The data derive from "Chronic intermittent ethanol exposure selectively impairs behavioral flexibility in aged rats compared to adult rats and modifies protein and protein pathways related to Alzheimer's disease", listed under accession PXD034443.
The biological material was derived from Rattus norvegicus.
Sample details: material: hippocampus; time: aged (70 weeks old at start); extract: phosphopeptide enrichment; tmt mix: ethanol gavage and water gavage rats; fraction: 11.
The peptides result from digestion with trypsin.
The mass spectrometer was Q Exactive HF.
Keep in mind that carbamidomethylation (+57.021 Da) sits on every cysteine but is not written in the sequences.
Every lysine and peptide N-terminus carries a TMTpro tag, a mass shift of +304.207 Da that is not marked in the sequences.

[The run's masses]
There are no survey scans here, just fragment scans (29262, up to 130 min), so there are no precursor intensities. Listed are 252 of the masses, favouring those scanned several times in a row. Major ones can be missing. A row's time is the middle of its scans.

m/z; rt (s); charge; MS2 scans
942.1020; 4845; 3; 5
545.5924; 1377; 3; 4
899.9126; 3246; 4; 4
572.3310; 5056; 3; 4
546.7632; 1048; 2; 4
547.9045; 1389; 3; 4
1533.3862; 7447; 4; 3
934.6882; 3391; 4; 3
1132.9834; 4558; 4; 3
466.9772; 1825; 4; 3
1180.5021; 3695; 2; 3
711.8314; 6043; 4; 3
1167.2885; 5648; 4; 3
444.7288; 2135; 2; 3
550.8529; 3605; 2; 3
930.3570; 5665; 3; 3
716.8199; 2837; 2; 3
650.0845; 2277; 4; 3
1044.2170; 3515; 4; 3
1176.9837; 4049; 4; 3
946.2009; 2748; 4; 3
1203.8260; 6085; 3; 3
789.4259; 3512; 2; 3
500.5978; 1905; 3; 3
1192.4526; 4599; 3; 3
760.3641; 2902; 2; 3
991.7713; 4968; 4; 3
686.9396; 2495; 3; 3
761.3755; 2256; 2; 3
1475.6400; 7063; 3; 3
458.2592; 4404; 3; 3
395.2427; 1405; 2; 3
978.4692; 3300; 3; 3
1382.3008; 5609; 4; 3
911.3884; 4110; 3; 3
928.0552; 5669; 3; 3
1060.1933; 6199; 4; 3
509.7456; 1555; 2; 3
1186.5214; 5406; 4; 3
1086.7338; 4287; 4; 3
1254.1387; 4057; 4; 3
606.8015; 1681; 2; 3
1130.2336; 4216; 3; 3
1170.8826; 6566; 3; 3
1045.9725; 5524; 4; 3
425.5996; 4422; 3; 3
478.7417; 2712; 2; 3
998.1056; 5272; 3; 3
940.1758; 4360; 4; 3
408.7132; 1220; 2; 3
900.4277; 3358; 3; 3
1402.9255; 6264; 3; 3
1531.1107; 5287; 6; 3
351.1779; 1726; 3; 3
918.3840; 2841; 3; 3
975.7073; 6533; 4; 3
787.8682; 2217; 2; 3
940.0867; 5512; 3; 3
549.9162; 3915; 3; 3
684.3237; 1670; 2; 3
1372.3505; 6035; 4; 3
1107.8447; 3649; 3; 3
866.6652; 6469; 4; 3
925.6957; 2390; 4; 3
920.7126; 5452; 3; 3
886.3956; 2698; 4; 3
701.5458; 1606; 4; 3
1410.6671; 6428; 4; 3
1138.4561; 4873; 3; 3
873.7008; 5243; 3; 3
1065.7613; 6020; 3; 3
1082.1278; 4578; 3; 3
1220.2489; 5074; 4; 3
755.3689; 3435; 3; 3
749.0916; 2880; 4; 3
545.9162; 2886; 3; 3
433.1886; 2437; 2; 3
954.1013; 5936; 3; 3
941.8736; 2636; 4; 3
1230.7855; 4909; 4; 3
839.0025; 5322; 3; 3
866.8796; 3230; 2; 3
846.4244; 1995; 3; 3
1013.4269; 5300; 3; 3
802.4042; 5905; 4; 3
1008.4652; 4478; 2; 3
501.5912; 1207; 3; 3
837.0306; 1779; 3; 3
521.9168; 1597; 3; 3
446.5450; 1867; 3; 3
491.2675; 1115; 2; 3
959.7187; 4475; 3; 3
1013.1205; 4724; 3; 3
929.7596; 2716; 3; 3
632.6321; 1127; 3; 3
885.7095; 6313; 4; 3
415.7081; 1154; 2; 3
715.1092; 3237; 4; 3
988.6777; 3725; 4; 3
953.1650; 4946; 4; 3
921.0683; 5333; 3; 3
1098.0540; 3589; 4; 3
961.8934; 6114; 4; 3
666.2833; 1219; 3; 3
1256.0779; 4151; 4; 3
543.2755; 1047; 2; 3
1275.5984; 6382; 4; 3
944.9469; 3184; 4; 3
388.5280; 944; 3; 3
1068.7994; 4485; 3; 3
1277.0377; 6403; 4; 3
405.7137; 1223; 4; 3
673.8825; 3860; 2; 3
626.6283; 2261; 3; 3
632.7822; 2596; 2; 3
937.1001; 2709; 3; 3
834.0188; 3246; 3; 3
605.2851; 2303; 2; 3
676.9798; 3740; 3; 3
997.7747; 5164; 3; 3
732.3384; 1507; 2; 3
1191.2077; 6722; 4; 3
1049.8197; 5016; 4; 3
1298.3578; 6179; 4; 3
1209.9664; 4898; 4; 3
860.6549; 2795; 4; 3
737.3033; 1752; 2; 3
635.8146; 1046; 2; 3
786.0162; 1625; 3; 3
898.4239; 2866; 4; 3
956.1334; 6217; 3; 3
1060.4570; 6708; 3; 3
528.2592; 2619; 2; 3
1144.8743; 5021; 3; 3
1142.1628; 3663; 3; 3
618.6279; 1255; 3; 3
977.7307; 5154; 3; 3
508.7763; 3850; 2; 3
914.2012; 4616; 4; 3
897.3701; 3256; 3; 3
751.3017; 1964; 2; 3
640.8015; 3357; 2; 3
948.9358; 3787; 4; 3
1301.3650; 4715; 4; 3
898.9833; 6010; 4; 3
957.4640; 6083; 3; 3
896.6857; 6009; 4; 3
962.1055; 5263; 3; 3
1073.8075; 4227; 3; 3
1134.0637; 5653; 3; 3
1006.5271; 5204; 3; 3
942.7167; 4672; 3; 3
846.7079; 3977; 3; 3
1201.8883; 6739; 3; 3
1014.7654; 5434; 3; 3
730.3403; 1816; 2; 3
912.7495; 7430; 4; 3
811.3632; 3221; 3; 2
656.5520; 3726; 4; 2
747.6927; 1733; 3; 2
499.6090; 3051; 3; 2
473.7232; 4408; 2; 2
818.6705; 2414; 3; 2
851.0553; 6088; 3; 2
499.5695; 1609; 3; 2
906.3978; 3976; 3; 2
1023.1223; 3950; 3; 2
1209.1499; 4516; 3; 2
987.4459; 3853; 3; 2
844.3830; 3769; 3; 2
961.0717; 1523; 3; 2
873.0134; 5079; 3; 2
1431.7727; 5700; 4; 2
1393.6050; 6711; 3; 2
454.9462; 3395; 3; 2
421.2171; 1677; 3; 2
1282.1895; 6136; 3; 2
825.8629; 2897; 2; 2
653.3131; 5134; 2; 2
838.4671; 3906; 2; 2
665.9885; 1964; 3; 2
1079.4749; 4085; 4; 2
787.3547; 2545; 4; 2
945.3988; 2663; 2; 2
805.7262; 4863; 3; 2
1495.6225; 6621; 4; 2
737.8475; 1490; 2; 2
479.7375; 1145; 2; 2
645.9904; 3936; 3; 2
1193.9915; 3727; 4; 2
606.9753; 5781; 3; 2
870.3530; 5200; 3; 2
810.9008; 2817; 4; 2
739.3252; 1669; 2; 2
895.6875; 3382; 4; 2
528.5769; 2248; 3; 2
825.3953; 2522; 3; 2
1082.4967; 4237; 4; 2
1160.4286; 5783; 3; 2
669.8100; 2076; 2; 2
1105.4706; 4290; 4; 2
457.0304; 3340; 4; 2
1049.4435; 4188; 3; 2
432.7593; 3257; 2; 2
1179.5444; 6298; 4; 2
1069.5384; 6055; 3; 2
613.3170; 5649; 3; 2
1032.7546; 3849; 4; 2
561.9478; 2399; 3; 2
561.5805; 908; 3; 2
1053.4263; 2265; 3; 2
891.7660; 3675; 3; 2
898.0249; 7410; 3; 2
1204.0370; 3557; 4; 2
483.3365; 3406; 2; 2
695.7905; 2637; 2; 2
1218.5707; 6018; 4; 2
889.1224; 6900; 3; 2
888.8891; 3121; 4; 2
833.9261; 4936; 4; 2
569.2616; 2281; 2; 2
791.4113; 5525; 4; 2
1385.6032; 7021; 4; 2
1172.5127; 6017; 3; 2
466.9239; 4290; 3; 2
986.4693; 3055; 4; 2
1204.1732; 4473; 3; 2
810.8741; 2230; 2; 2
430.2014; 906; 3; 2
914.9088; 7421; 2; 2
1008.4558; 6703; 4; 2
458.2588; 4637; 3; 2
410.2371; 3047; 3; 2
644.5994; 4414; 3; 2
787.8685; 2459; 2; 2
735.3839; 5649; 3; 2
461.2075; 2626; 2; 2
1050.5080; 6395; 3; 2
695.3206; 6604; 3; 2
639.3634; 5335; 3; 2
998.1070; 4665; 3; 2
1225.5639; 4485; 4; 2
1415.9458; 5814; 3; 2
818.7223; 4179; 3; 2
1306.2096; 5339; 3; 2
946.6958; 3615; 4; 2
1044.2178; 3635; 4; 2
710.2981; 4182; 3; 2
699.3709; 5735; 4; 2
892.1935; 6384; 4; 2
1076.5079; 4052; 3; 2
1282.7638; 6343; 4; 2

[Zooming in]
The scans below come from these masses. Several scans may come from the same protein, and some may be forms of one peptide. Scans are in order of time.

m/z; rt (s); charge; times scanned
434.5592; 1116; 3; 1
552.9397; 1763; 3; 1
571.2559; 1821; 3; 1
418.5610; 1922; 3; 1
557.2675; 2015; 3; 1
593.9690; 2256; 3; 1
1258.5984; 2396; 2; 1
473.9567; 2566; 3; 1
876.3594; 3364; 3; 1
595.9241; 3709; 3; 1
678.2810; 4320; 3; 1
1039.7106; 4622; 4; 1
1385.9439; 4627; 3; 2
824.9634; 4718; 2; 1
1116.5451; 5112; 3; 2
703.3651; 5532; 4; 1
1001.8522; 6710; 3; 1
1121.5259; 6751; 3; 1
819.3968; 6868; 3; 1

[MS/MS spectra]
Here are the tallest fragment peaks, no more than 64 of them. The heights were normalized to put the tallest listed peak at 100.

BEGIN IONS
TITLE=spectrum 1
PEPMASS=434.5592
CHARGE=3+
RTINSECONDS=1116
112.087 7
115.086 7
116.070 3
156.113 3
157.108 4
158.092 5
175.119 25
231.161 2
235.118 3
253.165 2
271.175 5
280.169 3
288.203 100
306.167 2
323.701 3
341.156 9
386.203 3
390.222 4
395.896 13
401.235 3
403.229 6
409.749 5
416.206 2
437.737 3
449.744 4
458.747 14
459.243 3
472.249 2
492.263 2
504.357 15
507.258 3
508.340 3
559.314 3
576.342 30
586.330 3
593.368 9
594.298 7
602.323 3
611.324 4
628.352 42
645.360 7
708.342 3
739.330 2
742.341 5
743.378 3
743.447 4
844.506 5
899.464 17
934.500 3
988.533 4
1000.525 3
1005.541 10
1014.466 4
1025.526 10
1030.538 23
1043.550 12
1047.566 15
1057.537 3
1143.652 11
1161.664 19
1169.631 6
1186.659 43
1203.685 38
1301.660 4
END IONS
Explained peaks:
m/z 175.12: y1+
m/z 288.20: y2+
m/z 403.23: y3+
m/z 280.17: y4++
m/z 231.16: b1++
m/z 576.34: b2+
m/z 1014.47: b5+
m/z 157.11: y1-H2O+
m/z 158.09: y1-NH3+
m/z 271.18: y2-NH3+
m/z 386.20: y3-NH3+
m/z 628.35: y5-H3PO4+
m/z 743.38: y6-H3PO4+
m/z 559.31: b2-NH3+
m/z 645.36: b3-H3PO4+
m/z 401.24: b4-H3PO4++
m/z 458.75: b5-H3PO4++
m/z 1301.66: precursor+
m/z 112.09: immonium R-NH3
Proposed sequence: RDS[Phospho]RDIR [confident]

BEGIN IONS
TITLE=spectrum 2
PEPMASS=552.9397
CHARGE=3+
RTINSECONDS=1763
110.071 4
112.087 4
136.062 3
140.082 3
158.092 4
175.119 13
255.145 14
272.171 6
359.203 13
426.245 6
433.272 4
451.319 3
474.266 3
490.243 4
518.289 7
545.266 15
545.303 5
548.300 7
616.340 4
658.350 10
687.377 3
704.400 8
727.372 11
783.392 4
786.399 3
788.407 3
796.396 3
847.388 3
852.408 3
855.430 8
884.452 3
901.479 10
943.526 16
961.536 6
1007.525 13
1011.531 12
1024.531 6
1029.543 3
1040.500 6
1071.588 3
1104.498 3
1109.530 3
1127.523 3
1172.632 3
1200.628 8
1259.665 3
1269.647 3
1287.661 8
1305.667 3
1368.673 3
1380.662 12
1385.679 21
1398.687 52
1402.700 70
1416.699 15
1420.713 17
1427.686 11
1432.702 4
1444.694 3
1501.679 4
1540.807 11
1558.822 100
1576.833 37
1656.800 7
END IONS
Explained peaks:
m/z 175.12: y1+
m/z 272.17: y2+
m/z 359.20: y3+
m/z 545.27: y5+
m/z 658.35: y6+
m/z 433.27: b1+
m/z 548.30: b2+
m/z 704.40: b3+
m/z 158.09: y1-NH3+
m/z 255.15: y2-NH3+
m/z 727.37: y7-H3PO4+
m/z 855.43: y8-H3PO4+
m/z 1011.53: y9-H3PO4+
m/z 687.38: b3-NH3+
m/z 901.48: b5-H3PO4+
m/z 1071.59: b7-H3PO4+
m/z 1200.63: b8-H3PO4+
m/z 1287.66: b9-H3PO4+
m/z 1656.80: precursor+
m/z 112.09: immonium R-NH3
Proposed sequence: QDRQS[Phospho]LGESPR [confident]

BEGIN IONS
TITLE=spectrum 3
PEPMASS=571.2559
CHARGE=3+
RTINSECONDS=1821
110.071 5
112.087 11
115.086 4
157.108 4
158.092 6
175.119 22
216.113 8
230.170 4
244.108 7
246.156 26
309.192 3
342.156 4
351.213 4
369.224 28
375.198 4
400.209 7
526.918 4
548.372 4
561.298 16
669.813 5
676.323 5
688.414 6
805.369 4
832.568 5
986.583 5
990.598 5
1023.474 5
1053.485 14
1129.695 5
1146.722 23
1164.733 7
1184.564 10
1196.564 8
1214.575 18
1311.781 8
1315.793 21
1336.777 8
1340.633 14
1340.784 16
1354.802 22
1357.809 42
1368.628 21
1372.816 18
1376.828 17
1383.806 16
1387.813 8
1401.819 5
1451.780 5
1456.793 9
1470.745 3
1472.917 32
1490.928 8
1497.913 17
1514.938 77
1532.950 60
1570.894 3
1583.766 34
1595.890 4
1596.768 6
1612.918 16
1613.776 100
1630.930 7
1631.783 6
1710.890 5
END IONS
Explained peaks: -
Proposed sequence: no peptide assigned

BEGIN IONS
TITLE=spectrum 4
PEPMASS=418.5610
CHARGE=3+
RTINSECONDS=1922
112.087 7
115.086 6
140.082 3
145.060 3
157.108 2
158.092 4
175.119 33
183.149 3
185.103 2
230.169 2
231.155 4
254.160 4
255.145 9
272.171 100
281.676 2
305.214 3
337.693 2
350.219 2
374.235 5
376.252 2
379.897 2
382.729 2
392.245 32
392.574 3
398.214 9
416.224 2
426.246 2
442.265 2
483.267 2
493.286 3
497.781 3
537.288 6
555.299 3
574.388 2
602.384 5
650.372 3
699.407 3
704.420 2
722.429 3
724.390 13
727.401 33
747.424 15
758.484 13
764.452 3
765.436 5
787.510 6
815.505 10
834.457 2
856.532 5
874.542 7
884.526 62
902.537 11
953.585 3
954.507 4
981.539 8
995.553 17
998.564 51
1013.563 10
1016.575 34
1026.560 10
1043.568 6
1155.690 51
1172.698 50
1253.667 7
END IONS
Explained peaks:
m/z 175.12: y1+
m/z 272.17: y2+
m/z 392.25: b1+
m/z 602.38: b3+
m/z 758.48: b4+
m/z 815.51: b5+
m/z 157.11: y1-H2O+
m/z 158.09: y1-NH3+
m/z 254.16: y2-H2O+
m/z 255.15: y2-NH3+
m/z 398.21: y4-H3PO4+
m/z 764.45: y7-H3PO4+
m/z 382.73: y7-H3PO4++
m/z 884.53: b6-H3PO4+
m/z 574.39: a3+
m/z 787.51: a5+
m/z 1253.67: precursor+
m/z 112.09: immonium R-NH3
m/z 305.21: intact tag
Proposed sequence: SPIRGS[Phospho]PR [confident]

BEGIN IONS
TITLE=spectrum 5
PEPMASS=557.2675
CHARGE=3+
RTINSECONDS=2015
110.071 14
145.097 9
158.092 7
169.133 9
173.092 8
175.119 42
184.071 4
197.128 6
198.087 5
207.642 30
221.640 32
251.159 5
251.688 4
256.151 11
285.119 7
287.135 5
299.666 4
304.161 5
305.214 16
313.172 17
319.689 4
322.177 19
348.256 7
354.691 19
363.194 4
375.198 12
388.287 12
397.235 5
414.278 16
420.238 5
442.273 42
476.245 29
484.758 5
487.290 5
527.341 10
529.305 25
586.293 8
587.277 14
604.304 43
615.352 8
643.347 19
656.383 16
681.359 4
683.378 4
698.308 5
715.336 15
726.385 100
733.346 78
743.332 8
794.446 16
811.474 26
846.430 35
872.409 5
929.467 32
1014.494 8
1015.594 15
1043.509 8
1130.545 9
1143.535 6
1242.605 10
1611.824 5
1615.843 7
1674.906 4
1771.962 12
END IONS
Explained peaks:
m/z 175.12: y1+
m/z 304.16: y2+
m/z 375.20: y3+
m/z 476.25: y4+
m/z 604.30: y5+
m/z 733.35: y6+
m/z 846.43: y7+
m/z 442.27: b1+
m/z 221.64: b1++
m/z 529.31: b2+
m/z 643.35: b3+
m/z 322.18: b3++
m/z 158.09: y1-NH3+
m/z 287.14: y2-NH3+
m/z 586.29: y5-H2O+
m/z 587.28: y5-NH3+
m/z 715.34: y6-H2O+
m/z 929.47: y8-H3PO4+
m/z 1043.51: y9-H3PO4+
m/z 1130.55: y10-H3PO4+
m/z 256.15: b2-H2O++
m/z 313.17: b3-H2O++
m/z 726.39: b4-H3PO4+
m/z 420.24: b5-H3PO4++
m/z 484.76: b6-H3PO4++
m/z 414.28: a1+
m/z 615.35: a3+
m/z 145.10: int TA-CO
m/z 173.09: int TA
m/z 110.07: immonium H
m/z 305.21: intact tag
Proposed sequence: HSNT[Phospho]LEQTAER [confident]

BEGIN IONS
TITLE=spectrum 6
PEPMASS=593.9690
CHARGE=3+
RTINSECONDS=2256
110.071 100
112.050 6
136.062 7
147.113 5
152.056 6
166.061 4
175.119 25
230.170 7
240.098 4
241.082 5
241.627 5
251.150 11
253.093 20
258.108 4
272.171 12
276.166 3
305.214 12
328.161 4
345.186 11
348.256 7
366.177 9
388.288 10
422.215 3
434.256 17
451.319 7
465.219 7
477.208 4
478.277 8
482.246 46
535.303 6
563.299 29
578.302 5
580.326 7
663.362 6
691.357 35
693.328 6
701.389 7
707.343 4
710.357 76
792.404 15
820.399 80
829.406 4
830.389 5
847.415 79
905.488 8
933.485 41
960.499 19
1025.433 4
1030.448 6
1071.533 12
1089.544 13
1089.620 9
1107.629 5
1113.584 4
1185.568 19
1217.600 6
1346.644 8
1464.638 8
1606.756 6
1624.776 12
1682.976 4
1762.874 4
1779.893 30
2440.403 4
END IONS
Explained peaks:
m/z 175.12: y1+
m/z 276.17: y2+
m/z 345.19: y3+
m/z 482.25: y4+
m/z 241.63: y4++
m/z 710.36: y6+
m/z 847.42: y7+
m/z 960.50: y8+
m/z 1089.54: y9+
m/z 1217.60: y10+
m/z 1346.64: y11+
m/z 434.26: b1+
m/z 563.30: b2+
m/z 691.36: b3+
m/z 820.40: b4+
m/z 933.49: b5+
m/z 1185.57: b7+
m/z 328.16: y3-NH3+
m/z 465.22: y4-NH3+
m/z 578.30: y5-NH3+
m/z 693.33: y6-NH3+
m/z 829.41: y7-H2O+
m/z 830.39: y7-NH3+
m/z 1071.53: y9-H2O+
m/z 535.30: a2+
m/z 663.36: a3+
m/z 792.40: a4+
m/z 905.49: a5+
m/z 1779.89: precursor+
m/z 240.10: int EQ-H2O
m/z 251.15: int LH
m/z 253.09: int HD
m/z 258.11: int EQ
m/z 366.18: int LHD
m/z 110.07: immonium H
m/z 305.21: intact tag
Proposed sequence: EEQELHDIHS[Dehydrated]TR [probable]

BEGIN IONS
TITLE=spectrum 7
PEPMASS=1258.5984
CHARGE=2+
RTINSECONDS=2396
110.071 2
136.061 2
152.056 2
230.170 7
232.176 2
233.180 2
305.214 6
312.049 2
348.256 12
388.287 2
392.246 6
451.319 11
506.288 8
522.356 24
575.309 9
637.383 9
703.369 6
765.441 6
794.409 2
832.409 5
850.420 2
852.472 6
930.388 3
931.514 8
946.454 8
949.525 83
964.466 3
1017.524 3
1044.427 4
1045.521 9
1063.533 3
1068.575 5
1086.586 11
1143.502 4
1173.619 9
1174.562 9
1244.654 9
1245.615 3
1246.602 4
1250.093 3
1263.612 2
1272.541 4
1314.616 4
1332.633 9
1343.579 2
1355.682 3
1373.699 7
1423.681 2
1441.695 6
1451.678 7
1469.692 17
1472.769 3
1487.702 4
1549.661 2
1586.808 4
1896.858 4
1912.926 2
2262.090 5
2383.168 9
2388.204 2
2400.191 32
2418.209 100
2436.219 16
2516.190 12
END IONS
Explained peaks:
m/z 451.32: y1+
m/z 522.36: y2+
m/z 637.38: y3+
m/z 765.44: y4+
m/z 852.47: y5+
m/z 949.53: y6+
m/z 1086.59: y7+
m/z 1173.62: y8+
m/z 1244.65: y9+
m/z 1373.70: y10+
m/z 1472.77: y11+
m/z 1586.81: y12+
m/z 392.25: b1+
m/z 506.29: b2+
m/z 930.39: b5+
m/z 1044.43: b6+
m/z 1143.50: b7+
m/z 1272.54: b8+
m/z 1343.58: b9+
m/z 931.51: y6-H2O+
m/z 1068.58: y7-H2O+
m/z 1355.68: y10-H2O+
m/z 1912.93: y15-H3PO4+
m/z 575.31: b3-H3PO4+
m/z 703.37: b4-H3PO4+
m/z 832.41: b5-H3PO4+
m/z 946.45: b6-H3PO4+
m/z 1045.52: b7-H3PO4+
m/z 1174.56: b8-H3PO4+
m/z 1332.63: b10-H3PO4+
m/z 1469.69: b11-H3PO4+
m/z 1549.66: b11-H2O+
m/z 1896.86: b15-H3PO4+
m/z 1250.09: precursor-NH3++
m/z 2516.19: precursor+
m/z 110.07: immonium H
m/z 305.21: intact tag
Proposed sequence: SNS[Phospho]QENVEASHPSQDAK [confident]

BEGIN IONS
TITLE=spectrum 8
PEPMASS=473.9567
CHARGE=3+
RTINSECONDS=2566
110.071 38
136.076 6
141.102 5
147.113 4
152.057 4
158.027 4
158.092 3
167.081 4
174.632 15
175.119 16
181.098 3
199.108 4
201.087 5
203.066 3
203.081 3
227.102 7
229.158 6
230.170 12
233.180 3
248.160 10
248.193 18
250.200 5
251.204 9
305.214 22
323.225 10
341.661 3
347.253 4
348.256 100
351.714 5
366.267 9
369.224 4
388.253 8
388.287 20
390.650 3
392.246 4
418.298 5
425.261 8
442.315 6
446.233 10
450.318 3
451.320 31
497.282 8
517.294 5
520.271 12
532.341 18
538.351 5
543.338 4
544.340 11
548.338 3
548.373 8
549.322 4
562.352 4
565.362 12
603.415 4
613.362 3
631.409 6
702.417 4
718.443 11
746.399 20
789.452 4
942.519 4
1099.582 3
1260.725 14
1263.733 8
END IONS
Explained peaks:
m/z 451.32: y1+
m/z 565.36: y2+
m/z 702.42: y3+
m/z 351.71: y3++
m/z 789.45: y4+
m/z 418.30: b1+
m/z 532.34: b2+
m/z 631.41: b3+
m/z 718.44: b4+
m/z 548.34: y2-NH3+
m/z 603.42: a3+
m/z 110.07: immonium H
m/z 305.21: intact tag
Proposed sequence: LNVSHNK [confident]

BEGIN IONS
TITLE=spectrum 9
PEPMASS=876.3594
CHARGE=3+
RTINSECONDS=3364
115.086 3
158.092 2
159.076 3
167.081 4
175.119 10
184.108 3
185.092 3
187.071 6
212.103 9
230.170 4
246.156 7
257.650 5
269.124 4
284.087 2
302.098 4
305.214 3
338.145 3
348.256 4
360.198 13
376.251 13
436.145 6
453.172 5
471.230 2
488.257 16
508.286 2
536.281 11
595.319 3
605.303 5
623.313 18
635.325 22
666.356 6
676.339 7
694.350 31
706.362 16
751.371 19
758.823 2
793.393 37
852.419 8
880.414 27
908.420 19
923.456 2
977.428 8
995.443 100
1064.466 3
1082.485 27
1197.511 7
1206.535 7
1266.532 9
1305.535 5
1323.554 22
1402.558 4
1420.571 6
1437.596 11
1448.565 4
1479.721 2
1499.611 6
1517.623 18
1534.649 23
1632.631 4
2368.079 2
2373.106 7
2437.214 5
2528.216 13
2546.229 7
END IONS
Explained peaks:
m/z 175.12: y1+
m/z 246.16: y2+
m/z 360.20: y3+
m/z 488.26: y4+
m/z 635.33: y5+
m/z 706.36: y6+
m/z 793.39: y7+
m/z 908.42: y8+
m/z 1082.49: y10+
m/z 1197.51: y11+
m/z 376.25: b1+
m/z 536.28: b2+
m/z 623.31: b3+
m/z 694.35: b4+
m/z 751.37: b5+
m/z 880.41: b6+
m/z 995.44: b7+
m/z 1206.54: b9+
m/z 158.09: y1-NH3+
m/z 471.23: y4-NH3+
m/z 1064.47: y10-H2O+
m/z 1266.53: y12-H3PO4+
m/z 1323.55: y13-H3PO4+
m/z 1437.60: y14-H3PO4+
m/z 605.30: b3-H2O+
m/z 676.34: b4-H2O+
m/z 977.43: b7-H2O+
m/z 1534.65: b13-H3PO4+
m/z 348.26: a1+
m/z 508.29: a2+
m/z 595.32: a3+
m/z 666.36: a4+
m/z 852.42: a6+
m/z 159.08: int SA
m/z 184.11: int PN-CO
m/z 187.07: int GE
m/z 212.10: int PN
m/z 269.12: int PNG
m/z 284.09: int GED-H2O
m/z 302.10: int GED
m/z 305.21: intact tag
Proposed sequence: ACSAGEDPNGS[Phospho]DSSDSAFQNAR [possible] / ACSAGEDPNGSDSS[Phospho]DSAFQNAR [possible]

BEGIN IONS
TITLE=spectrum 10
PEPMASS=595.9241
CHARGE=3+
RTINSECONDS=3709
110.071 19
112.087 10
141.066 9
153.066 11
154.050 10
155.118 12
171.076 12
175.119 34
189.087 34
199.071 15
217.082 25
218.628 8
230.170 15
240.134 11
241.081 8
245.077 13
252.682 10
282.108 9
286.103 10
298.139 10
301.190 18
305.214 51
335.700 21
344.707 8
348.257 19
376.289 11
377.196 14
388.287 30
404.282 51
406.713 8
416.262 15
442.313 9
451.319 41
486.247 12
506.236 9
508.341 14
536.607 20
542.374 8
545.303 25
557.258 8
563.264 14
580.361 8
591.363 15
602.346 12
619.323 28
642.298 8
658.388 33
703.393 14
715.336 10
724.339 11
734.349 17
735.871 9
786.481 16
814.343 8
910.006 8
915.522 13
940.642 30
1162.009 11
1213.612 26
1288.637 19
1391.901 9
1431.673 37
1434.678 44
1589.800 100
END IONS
Explained peaks:
m/z 175.12: y1+
m/z 377.20: y3+
m/z 506.24: y4+
m/z 619.32: y5+
m/z 734.35: y6+
m/z 301.19: b3-H3PO4++
m/z 563.26: precursor-H3PO4+++
m/z 112.09: immonium R-NH3
m/z 305.21: intact tag
Proposed sequence: RAS[Phospho]S[Phospho]ADDIEAMR [probable]

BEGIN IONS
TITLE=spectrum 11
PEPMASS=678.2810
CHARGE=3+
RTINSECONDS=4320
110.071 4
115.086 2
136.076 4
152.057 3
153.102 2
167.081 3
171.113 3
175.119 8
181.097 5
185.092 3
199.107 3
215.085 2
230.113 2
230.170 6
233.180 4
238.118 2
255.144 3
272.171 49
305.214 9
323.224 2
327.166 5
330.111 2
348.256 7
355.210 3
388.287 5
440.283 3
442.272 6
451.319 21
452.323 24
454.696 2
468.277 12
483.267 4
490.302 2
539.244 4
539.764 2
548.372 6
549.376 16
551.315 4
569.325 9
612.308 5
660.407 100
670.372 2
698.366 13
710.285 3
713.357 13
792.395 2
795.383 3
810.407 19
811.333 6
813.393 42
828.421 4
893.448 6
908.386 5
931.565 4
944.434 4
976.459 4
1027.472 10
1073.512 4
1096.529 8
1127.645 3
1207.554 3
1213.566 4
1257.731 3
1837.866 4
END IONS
Explained peaks:
m/z 175.12: y1+
m/z 272.17: y2+
m/z 710.29: y5+
m/z 811.33: y6+
m/z 908.39: y7+
m/z 454.70: y7++
m/z 468.28: b1+
m/z 569.33: b2+
m/z 698.37: b3+
m/z 813.39: b4+
m/z 944.43: b5+
m/z 255.14: y2-NH3+
m/z 355.21: y3-H3PO4+
m/z 483.27: y4-H3PO4+
m/z 612.31: y5-H3PO4+
m/z 713.36: y6-H3PO4+
m/z 810.41: y7-H3PO4+
m/z 551.32: b2-H2O+
m/z 795.38: b4-H2O+
m/z 1027.47: b6-H3PO4+
m/z 440.28: a1+
m/z 670.37: a3+
m/z 171.11: int PT-CO
m/z 181.10: int PT-H2O
m/z 199.11: int PT
m/z 136.08: immonium Y
m/z 305.21: intact tag
Proposed sequence: YTEDMT[Phospho]PTEQT[Phospho]PR [confident]

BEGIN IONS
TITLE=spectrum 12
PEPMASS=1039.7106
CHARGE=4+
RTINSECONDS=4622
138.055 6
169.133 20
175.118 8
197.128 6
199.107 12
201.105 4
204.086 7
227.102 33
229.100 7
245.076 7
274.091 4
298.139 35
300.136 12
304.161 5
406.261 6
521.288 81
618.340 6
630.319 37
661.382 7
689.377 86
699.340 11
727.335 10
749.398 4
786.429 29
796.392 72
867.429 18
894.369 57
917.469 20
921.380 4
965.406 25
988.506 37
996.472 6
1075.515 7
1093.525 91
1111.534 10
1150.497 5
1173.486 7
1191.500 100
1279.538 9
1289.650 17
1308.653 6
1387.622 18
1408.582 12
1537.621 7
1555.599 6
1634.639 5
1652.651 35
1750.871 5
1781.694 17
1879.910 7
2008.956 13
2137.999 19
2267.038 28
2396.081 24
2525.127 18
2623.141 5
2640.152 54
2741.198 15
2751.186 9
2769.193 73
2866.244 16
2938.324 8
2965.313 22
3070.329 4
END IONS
Explained peaks:
m/z 175.12: y1+
m/z 304.16: y2+
m/z 630.32: y5+
m/z 894.37: y7+
m/z 965.41: y8+
m/z 1191.50: y10+
m/z 1387.62: y12+
m/z 406.26: b1+
m/z 521.29: b2+
m/z 618.34: b3+
m/z 689.38: b4+
m/z 786.43: b5+
m/z 917.47: b6+
m/z 988.51: b7+
m/z 1750.87: b14+
m/z 1879.91: b15+
m/z 2008.96: b16+
m/z 2138.00: b17+
m/z 2267.04: b18+
m/z 2396.08: b19+
m/z 2525.13: b20+
m/z 2640.15: b21+
m/z 2769.19: b22+
m/z 2866.24: b23+
m/z 2965.31: b24+
m/z 699.34: y6-H3PO4+
m/z 796.39: y7-H3PO4+
m/z 867.43: y8-H3PO4+
m/z 996.47: y9-H3PO4+
m/z 1093.53: y10-H3PO4+
m/z 1173.49: y10-H2O+
m/z 1289.65: y12-H3PO4+
m/z 3070.33: y27-H3PO4+
m/z 2623.14: b21-NH3+
m/z 2751.19: b22-H2O+
m/z 661.38: a4+
m/z 2741.20: a22+
m/z 169.13: int PV-CO
m/z 197.13: int PV
m/z 199.11: int PT
m/z 201.11: int PM-CO
m/z 227.10: int EP
m/z 229.10: int PM
m/z 245.08: int ED
m/z 298.14: int PEA
m/z 300.14: int APM
Proposed sequence: TDPAPMAPPPRGEEEEEEEEDEPVPEAPS[Phospho]PTQER [confident]

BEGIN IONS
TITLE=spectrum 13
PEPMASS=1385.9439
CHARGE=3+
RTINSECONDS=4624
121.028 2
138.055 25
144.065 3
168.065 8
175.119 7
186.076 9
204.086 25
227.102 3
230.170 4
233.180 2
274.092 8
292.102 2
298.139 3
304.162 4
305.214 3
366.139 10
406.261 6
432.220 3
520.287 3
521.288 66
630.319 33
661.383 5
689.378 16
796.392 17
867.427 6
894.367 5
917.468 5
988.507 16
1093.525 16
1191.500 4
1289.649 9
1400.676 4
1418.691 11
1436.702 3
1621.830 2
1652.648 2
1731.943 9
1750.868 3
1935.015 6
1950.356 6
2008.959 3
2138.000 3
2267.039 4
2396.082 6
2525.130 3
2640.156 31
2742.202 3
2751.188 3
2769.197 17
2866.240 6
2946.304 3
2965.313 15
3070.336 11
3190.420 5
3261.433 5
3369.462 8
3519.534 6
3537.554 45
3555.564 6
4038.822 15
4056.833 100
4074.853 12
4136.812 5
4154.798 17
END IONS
Same neutral mass as scan 12, in a different charge state and at about the same time. Shared peaks include that scan's b22+, b23+, b24+, y1+, y2+, y5+, y7+ and y10+.
Explained peaks:
m/z 175.12: y1+
m/z 304.16: y2+
m/z 432.22: y3+
m/z 630.32: y5+
m/z 894.37: y7+
m/z 1191.50: y10+
m/z 406.26: b1+
m/z 521.29: b2+
m/z 689.38: b4+
m/z 917.47: b6+
m/z 988.51: b7+
m/z 1621.83: b13+
m/z 1750.87: b14+
m/z 2008.96: b16+
m/z 2138.00: b17+
m/z 2267.04: b18+
m/z 2396.08: b19+
m/z 2525.13: b20+
m/z 2640.16: b21+
m/z 2769.20: b22+
m/z 2866.24: b23+
m/z 2965.31: b24+
m/z 796.39: y7-H3PO4+
m/z 867.43: y8-H3PO4+
m/z 1093.53: y10-H3PO4+
m/z 1289.65: y12-H3PO4+
m/z 1418.69: y13-H3PO4+
m/z 3070.34: y27-H3PO4+
m/z 3369.46: y30-H3PO4+
m/z 3537.55: y32-H3PO4+
m/z 2751.19: b22-H2O+
m/z 661.38: a4+
m/z 227.10: int EP
m/z 298.14: int PEA
m/z 305.21: intact tag
Proposed sequence: TDPAPMAPPPRGEEEEEEEEDEPVPEAPS[Phospho]PTQER [confident]

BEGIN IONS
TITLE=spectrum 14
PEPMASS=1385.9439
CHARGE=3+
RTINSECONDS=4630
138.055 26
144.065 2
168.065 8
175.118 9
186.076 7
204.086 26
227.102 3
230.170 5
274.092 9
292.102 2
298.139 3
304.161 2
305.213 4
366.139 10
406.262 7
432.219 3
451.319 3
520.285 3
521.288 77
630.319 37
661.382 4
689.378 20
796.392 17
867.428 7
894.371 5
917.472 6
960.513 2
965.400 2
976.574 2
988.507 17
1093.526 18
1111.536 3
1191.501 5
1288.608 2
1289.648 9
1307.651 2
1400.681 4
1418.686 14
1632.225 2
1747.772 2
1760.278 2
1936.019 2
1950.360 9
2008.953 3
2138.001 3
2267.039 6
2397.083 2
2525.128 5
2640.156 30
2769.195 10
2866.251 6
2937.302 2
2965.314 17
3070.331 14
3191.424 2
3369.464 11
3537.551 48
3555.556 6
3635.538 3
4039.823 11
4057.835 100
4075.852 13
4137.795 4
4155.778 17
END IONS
Same precursor as scan 13 and at about the same time. Shared peaks include scan 13's b23+, b24+, y1+, y2+, y3+, y5+, y7+ and y10+.
Explained peaks:
m/z 175.12: y1+
m/z 304.16: y2+
m/z 432.22: y3+
m/z 630.32: y5+
m/z 894.37: y7+
m/z 965.40: y8+
m/z 1191.50: y10+
m/z 3635.54: y32+
m/z 406.26: b1+
m/z 521.29: b2+
m/z 689.38: b4+
m/z 917.47: b6+
m/z 988.51: b7+
m/z 2008.95: b16+
m/z 2138.00: b17+
m/z 2267.04: b18+
m/z 2525.13: b20+
m/z 2640.16: b21+
m/z 2769.20: b22+
m/z 2866.25: b23+
m/z 2965.31: b24+
m/z 3191.42: b26+
m/z 796.39: y7-H3PO4+
m/z 867.43: y8-H3PO4+
m/z 1093.53: y10-H3PO4+
m/z 1289.65: y12-H3PO4+
m/z 1418.69: y13-H3PO4+
m/z 3070.33: y27-H3PO4+
m/z 3369.46: y30-H3PO4+
m/z 3537.55: y32-H3PO4+
m/z 661.38: a4+
m/z 960.51: a7+
m/z 227.10: int EP
m/z 298.14: int PEA
m/z 305.21: intact tag
Proposed sequence: TDPAPMAPPPRGEEEEEEEEDEPVPEAPS[Phospho]PTQER [confident]

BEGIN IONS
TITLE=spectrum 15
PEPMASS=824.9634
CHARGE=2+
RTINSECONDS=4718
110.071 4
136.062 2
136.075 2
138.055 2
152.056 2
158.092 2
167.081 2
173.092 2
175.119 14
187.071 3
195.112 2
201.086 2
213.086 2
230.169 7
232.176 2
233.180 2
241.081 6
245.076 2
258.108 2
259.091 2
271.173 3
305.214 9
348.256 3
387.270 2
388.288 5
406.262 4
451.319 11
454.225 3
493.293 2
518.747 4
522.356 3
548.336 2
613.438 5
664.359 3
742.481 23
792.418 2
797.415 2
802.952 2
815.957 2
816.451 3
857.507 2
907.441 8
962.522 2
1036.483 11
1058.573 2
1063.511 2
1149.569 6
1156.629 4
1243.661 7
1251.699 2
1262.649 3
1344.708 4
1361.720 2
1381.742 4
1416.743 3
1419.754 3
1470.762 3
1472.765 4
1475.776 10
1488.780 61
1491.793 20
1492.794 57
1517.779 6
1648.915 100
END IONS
Explained peaks:
m/z 175.12: y1+
m/z 387.27: y3+
m/z 613.44: y5+
m/z 742.48: y6+
m/z 857.51: y7+
m/z 1156.63: y10+
m/z 1243.66: y11+
m/z 406.26: b1+
m/z 493.29: b2+
m/z 664.36: b4+
m/z 792.42: b5+
m/z 907.44: b6+
m/z 1036.48: b7+
m/z 1149.57: b8+
m/z 1262.65: b9+
m/z 1361.72: b10+
m/z 158.09: y1-NH3+
m/z 271.17: y2-NH3+
m/z 815.96: precursor-H2O++
m/z 816.45: precursor-NH3++
m/z 1648.92: precursor+
m/z 305.21: intact tag
Proposed sequence: TSGNQDEILVIR [confident]

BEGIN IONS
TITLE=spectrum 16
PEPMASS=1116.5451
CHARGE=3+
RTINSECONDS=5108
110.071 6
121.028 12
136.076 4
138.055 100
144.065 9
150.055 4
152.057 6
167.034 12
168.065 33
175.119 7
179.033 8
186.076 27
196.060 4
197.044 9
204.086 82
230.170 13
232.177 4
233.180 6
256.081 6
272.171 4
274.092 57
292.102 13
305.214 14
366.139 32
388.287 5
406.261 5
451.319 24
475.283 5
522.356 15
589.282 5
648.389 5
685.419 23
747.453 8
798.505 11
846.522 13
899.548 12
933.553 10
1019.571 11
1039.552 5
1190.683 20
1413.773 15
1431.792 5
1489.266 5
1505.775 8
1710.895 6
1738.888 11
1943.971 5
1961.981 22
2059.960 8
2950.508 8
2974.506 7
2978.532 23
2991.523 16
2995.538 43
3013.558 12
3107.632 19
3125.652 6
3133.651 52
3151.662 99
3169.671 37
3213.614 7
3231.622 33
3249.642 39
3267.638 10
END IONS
Explained peaks:
m/z 451.32: y1+
m/z 522.36: y2+
m/z 685.42: y3+
m/z 798.51: y4+
m/z 899.55: y5+
m/z 1190.68: y8+
m/z 406.26: b1+
m/z 1413.77: y11-H3PO4+
m/z 475.28: b2-H3PO4+
m/z 1738.89: b14-H3PO4+
m/z 2059.96: b17-H3PO4+
m/z 110.07: immonium H
m/z 136.08: immonium Y
m/z 305.21: intact tag
Proposed sequence: TS[Phospho]SESIYSRPGSSIPGS[Phospho]PGHTIYAK [unlikely] / TSS[Phospho]ESIYSRPGSSIPGS[Phospho]PGHTIYAK [unlikely] / TS[Phospho]SES[Phospho]IYSRPGSSIPGSPGHTIYAK [unlikely] / TS[Phospho]S[Phospho]ESIYSRPGSSIPGSPGHTIYAK [unlikely]

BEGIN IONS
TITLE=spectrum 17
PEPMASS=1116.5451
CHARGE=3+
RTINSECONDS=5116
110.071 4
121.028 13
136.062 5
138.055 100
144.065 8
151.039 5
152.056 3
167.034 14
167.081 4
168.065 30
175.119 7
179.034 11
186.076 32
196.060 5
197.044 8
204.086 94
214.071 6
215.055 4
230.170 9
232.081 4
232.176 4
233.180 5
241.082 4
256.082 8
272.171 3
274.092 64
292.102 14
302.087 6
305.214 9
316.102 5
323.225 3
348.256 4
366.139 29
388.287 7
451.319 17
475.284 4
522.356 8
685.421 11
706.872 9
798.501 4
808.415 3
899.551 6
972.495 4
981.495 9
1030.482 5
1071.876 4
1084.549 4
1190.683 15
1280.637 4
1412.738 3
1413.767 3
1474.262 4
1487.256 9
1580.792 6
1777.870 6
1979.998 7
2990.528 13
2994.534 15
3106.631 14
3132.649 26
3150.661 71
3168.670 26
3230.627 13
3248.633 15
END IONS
Explained peaks:
m/z 451.32: y1+
m/z 522.36: y2+
m/z 685.42: y3+
m/z 798.50: y4+
m/z 899.55: y5+
m/z 1190.68: y8+
m/z 1412.74: b10+
m/z 706.87: b10++
m/z 1413.77: y11-H3PO4+
m/z 475.28: b2-H2O+
m/z 1030.48: b17-H3PO4++
m/z 110.07: immonium H
m/z 305.21: intact tag
Proposed sequence: TSSESIYSRPGSS[Phospho]IPGS[Phospho]PGHTIYAK [unlikely] / TSSESIYSRPGS[Phospho]SIPGS[Phospho]PGHTIYAK [unlikely] / TS[Phospho]SESIYSRPGSSIPGS[Phospho]PGHTIYAK [unlikely] / TSS[Phospho]ESIYSRPGSSIPGS[Phospho]PGHTIYAK [unlikely]

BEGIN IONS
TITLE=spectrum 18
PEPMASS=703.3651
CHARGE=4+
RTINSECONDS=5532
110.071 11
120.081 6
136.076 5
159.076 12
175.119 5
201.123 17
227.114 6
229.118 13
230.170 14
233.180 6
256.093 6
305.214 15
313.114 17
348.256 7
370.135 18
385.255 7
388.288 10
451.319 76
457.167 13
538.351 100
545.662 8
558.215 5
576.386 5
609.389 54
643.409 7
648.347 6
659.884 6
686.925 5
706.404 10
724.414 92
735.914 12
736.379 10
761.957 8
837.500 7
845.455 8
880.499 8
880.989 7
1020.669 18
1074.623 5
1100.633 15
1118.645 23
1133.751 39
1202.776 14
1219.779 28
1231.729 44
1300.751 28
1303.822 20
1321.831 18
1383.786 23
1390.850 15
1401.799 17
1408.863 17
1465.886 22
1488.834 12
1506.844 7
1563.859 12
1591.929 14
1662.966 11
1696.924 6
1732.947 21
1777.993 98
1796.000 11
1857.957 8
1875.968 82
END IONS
Explained peaks:
m/z 451.32: y1+
m/z 538.35: y2+
m/z 609.39: y3+
m/z 724.41: y4+
m/z 837.50: y5+
m/z 1118.65: b4+
m/z 1231.73: b5+
m/z 659.88: b6++
m/z 1506.84: b8+
m/z 1563.86: b9+
m/z 706.40: y4-H2O+
m/z 1020.67: b4-H3PO4+
m/z 1100.63: b4-H2O+
m/z 1133.75: b5-H3PO4+
m/z 1300.75: b6-H2O+
m/z 1321.83: b7-H3PO4+
m/z 1401.80: b7-H2O+
m/z 1408.86: b8-H3PO4+
m/z 1488.83: b8-H2O+
m/z 1465.89: b9-H3PO4+
m/z 761.96: b10-H3PO4++
m/z 845.46: b11-H3PO4++
m/z 1875.97: b13-H3PO4+
m/z 159.08: int AS
m/z 201.12: int LS
m/z 229.12: int DI
m/z 305.21: intact tag
Proposed sequence: S[Phospho]KTLLSTSGGS[Phospho]ADIDASK [likely] / SKT[Phospho]LLSTSGGS[Phospho]ADIDASK [unlikely]

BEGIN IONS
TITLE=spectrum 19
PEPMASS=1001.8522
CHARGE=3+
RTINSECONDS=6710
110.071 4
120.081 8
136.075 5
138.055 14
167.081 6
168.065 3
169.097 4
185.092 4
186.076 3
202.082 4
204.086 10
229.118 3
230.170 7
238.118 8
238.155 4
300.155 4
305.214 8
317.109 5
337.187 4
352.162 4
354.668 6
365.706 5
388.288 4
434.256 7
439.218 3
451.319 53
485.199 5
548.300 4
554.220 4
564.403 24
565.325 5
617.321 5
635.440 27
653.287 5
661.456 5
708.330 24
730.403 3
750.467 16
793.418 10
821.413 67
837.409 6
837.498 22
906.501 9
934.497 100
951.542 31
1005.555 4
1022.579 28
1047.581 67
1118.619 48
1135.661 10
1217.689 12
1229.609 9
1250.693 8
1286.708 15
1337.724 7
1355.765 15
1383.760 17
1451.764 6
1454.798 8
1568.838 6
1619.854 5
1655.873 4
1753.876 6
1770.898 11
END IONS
Explained peaks:
m/z 451.32: y1+
m/z 564.40: y2+
m/z 635.44: y3+
m/z 750.47: y4+
m/z 837.50: y5+
m/z 951.54: y6+
m/z 1022.58: y7+
m/z 1135.66: y8+
m/z 1250.69: y9+
m/z 1337.72: y10+
m/z 1451.76: y11+
m/z 1619.85: y13+
m/z 434.26: b1+
m/z 548.30: b2+
m/z 708.33: b3+
m/z 821.41: b4+
m/z 934.50: b5+
m/z 1047.58: b6+
m/z 1118.62: b7+
m/z 1217.69: b8+
m/z 1005.56: y7-NH3+
m/z 1286.71: b9-H3PO4+
m/z 1383.76: b10-H3PO4+
m/z 1454.80: b11-H3PO4+
m/z 1568.84: b12-H3PO4+
m/z 1655.87: b13-H3PO4+
m/z 1770.90: b14-H3PO4+
m/z 793.42: a4+
m/z 906.50: a5+
m/z 169.10: int PA
m/z 202.08: int NS
m/z 229.12: int DL
m/z 300.16: int DLA
m/z 317.11: int NSD
m/z 485.20: int PANSD
m/z 305.21: intact tag
Proposed sequence: ENCLILAVS[Phospho]PANSDLANSDALK [confident]

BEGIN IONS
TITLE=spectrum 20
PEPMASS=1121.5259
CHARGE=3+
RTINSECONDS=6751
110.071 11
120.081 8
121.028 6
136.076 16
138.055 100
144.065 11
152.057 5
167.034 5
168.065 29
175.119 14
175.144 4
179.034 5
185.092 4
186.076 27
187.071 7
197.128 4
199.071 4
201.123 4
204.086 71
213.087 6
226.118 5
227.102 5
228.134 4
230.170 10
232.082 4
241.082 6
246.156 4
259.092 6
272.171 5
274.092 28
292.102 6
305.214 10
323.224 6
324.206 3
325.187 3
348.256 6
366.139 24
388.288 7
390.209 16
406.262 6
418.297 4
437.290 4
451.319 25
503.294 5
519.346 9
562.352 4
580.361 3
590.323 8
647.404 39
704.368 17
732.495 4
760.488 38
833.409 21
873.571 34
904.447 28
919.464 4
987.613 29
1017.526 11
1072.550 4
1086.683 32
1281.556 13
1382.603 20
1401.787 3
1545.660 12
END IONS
Explained peaks: -
Proposed sequence: unknown

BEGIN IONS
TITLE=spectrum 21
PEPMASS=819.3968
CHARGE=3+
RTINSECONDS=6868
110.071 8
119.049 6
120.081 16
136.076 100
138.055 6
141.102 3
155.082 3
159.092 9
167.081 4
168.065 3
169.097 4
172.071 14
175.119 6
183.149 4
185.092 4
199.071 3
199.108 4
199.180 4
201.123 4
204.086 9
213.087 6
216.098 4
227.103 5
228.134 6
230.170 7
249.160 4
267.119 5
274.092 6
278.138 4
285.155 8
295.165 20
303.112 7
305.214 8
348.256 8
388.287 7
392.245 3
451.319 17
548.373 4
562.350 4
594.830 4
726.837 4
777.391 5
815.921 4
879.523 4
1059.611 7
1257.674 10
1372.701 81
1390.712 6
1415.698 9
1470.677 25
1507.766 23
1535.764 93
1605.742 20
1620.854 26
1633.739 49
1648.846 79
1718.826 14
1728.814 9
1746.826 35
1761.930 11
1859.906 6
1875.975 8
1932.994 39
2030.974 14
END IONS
Explained peaks:
m/z 295.17: y2+
m/z 1059.61: b7+
m/z 594.83: b8++
m/z 1470.68: b10+
m/z 1633.74: b11+
m/z 1746.83: b12+
m/z 1859.91: b13+
m/z 2030.97: b15+
m/z 1257.67: b9-H3PO4+
m/z 1372.70: b10-H3PO4+
m/z 726.84: b10-H2O++
m/z 1535.76: b11-H3PO4+
m/z 1648.85: b12-H3PO4+
m/z 1728.81: b12-H2O+
m/z 1761.93: b13-H3PO4+
m/z 1875.98: b14-H3PO4+
m/z 1932.99: b15-H3PO4+
m/z 348.26: a1+
m/z 1605.74: a11+
m/z 1718.83: a12+
m/z 172.07: int NG
m/z 228.13: int IN
m/z 285.16: int ING
m/z 303.11: int NGM
m/z 136.08: immonium Y
m/z 305.21: intact tag
Proposed sequence: ARPITSEES[Phospho]DYLINGMYL [confident]

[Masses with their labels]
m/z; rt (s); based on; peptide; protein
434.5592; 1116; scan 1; RDS[Phospho]RDIR; Ncoa5
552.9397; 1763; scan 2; QDRQS[Phospho]LGESPR; Ablim1
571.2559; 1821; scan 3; no label; -
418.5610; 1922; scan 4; SPIRGS[Phospho]PR; Ncoa5
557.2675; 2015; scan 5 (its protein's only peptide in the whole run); HSNT[Phospho]LEQTAER; Tsc22d2 (rests on one peptide)
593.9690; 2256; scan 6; EEQELHDIHS[Dehydrated]TR; Gpm6a
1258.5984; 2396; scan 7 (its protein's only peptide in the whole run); SNS[Phospho]QENVEASHPSQDAK; Apba1 (rests on one peptide)
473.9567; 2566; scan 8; LNVSHNK; Lrrc40
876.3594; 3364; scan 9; ACSAGEDPNGS[Phospho]DSSDSAFQNAR (site uncertain); Prickle2
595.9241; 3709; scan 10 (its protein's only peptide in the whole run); RAS[Phospho]S[Phospho]ADDIEAMR; Kcnh2 (rests on one peptide)
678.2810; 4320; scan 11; YTEDMT[Phospho]PTEQT[Phospho]PR; Prickle2
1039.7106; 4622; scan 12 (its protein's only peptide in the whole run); TDPAPMAPPPRGEEEEEEEEDEPVPEAPS[Phospho]PTQER; Clip3 (rests on one peptide)
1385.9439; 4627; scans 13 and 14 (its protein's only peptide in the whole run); TDPAPMAPPPRGEEEEEEEEDEPVPEAPS[Phospho]PTQER; Clip3 (rests on one peptide)
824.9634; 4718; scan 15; TSGNQDEILVIR; Dnm1
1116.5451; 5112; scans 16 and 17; TS[Phospho]SESIYSRPGSSIPGS[Phospho]PGHTIYAK (only a guess); Ablim1, if the peptide is right
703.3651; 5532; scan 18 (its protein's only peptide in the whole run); S[Phospho]KTLLSTSGGS[Phospho]ADIDASK (site uncertain); Lrrc8b (rests on one peptide)
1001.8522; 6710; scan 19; ENCLILAVS[Phospho]PANSDLANSDALK; Dnm1
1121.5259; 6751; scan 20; no label; -
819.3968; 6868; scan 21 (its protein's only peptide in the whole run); ARPITSEES[Phospho]DYLINGMYL; Lrp11 (rests on one peptide)

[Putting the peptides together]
- Scans 1 and 4: 2 peptides of Nuclear receptor coactivator 5 (Ncoa5, A0A8I6AHM9). These scans cover residues 37-44 and 71-77 of its 586 residues.
- Scans 9 and 11: 2 peptides of Prickle planar cell polarity protein 2 (Prickle2, A0ABK0LLG8). These scans cover residues 309-330 and 532-544 of its 847 residues.
- Scans 15 and 19: 2 peptides of Dynamin-1 (Dnm1, P21575). These scans cover residues 167-188 and 511-522 of its 864 residues.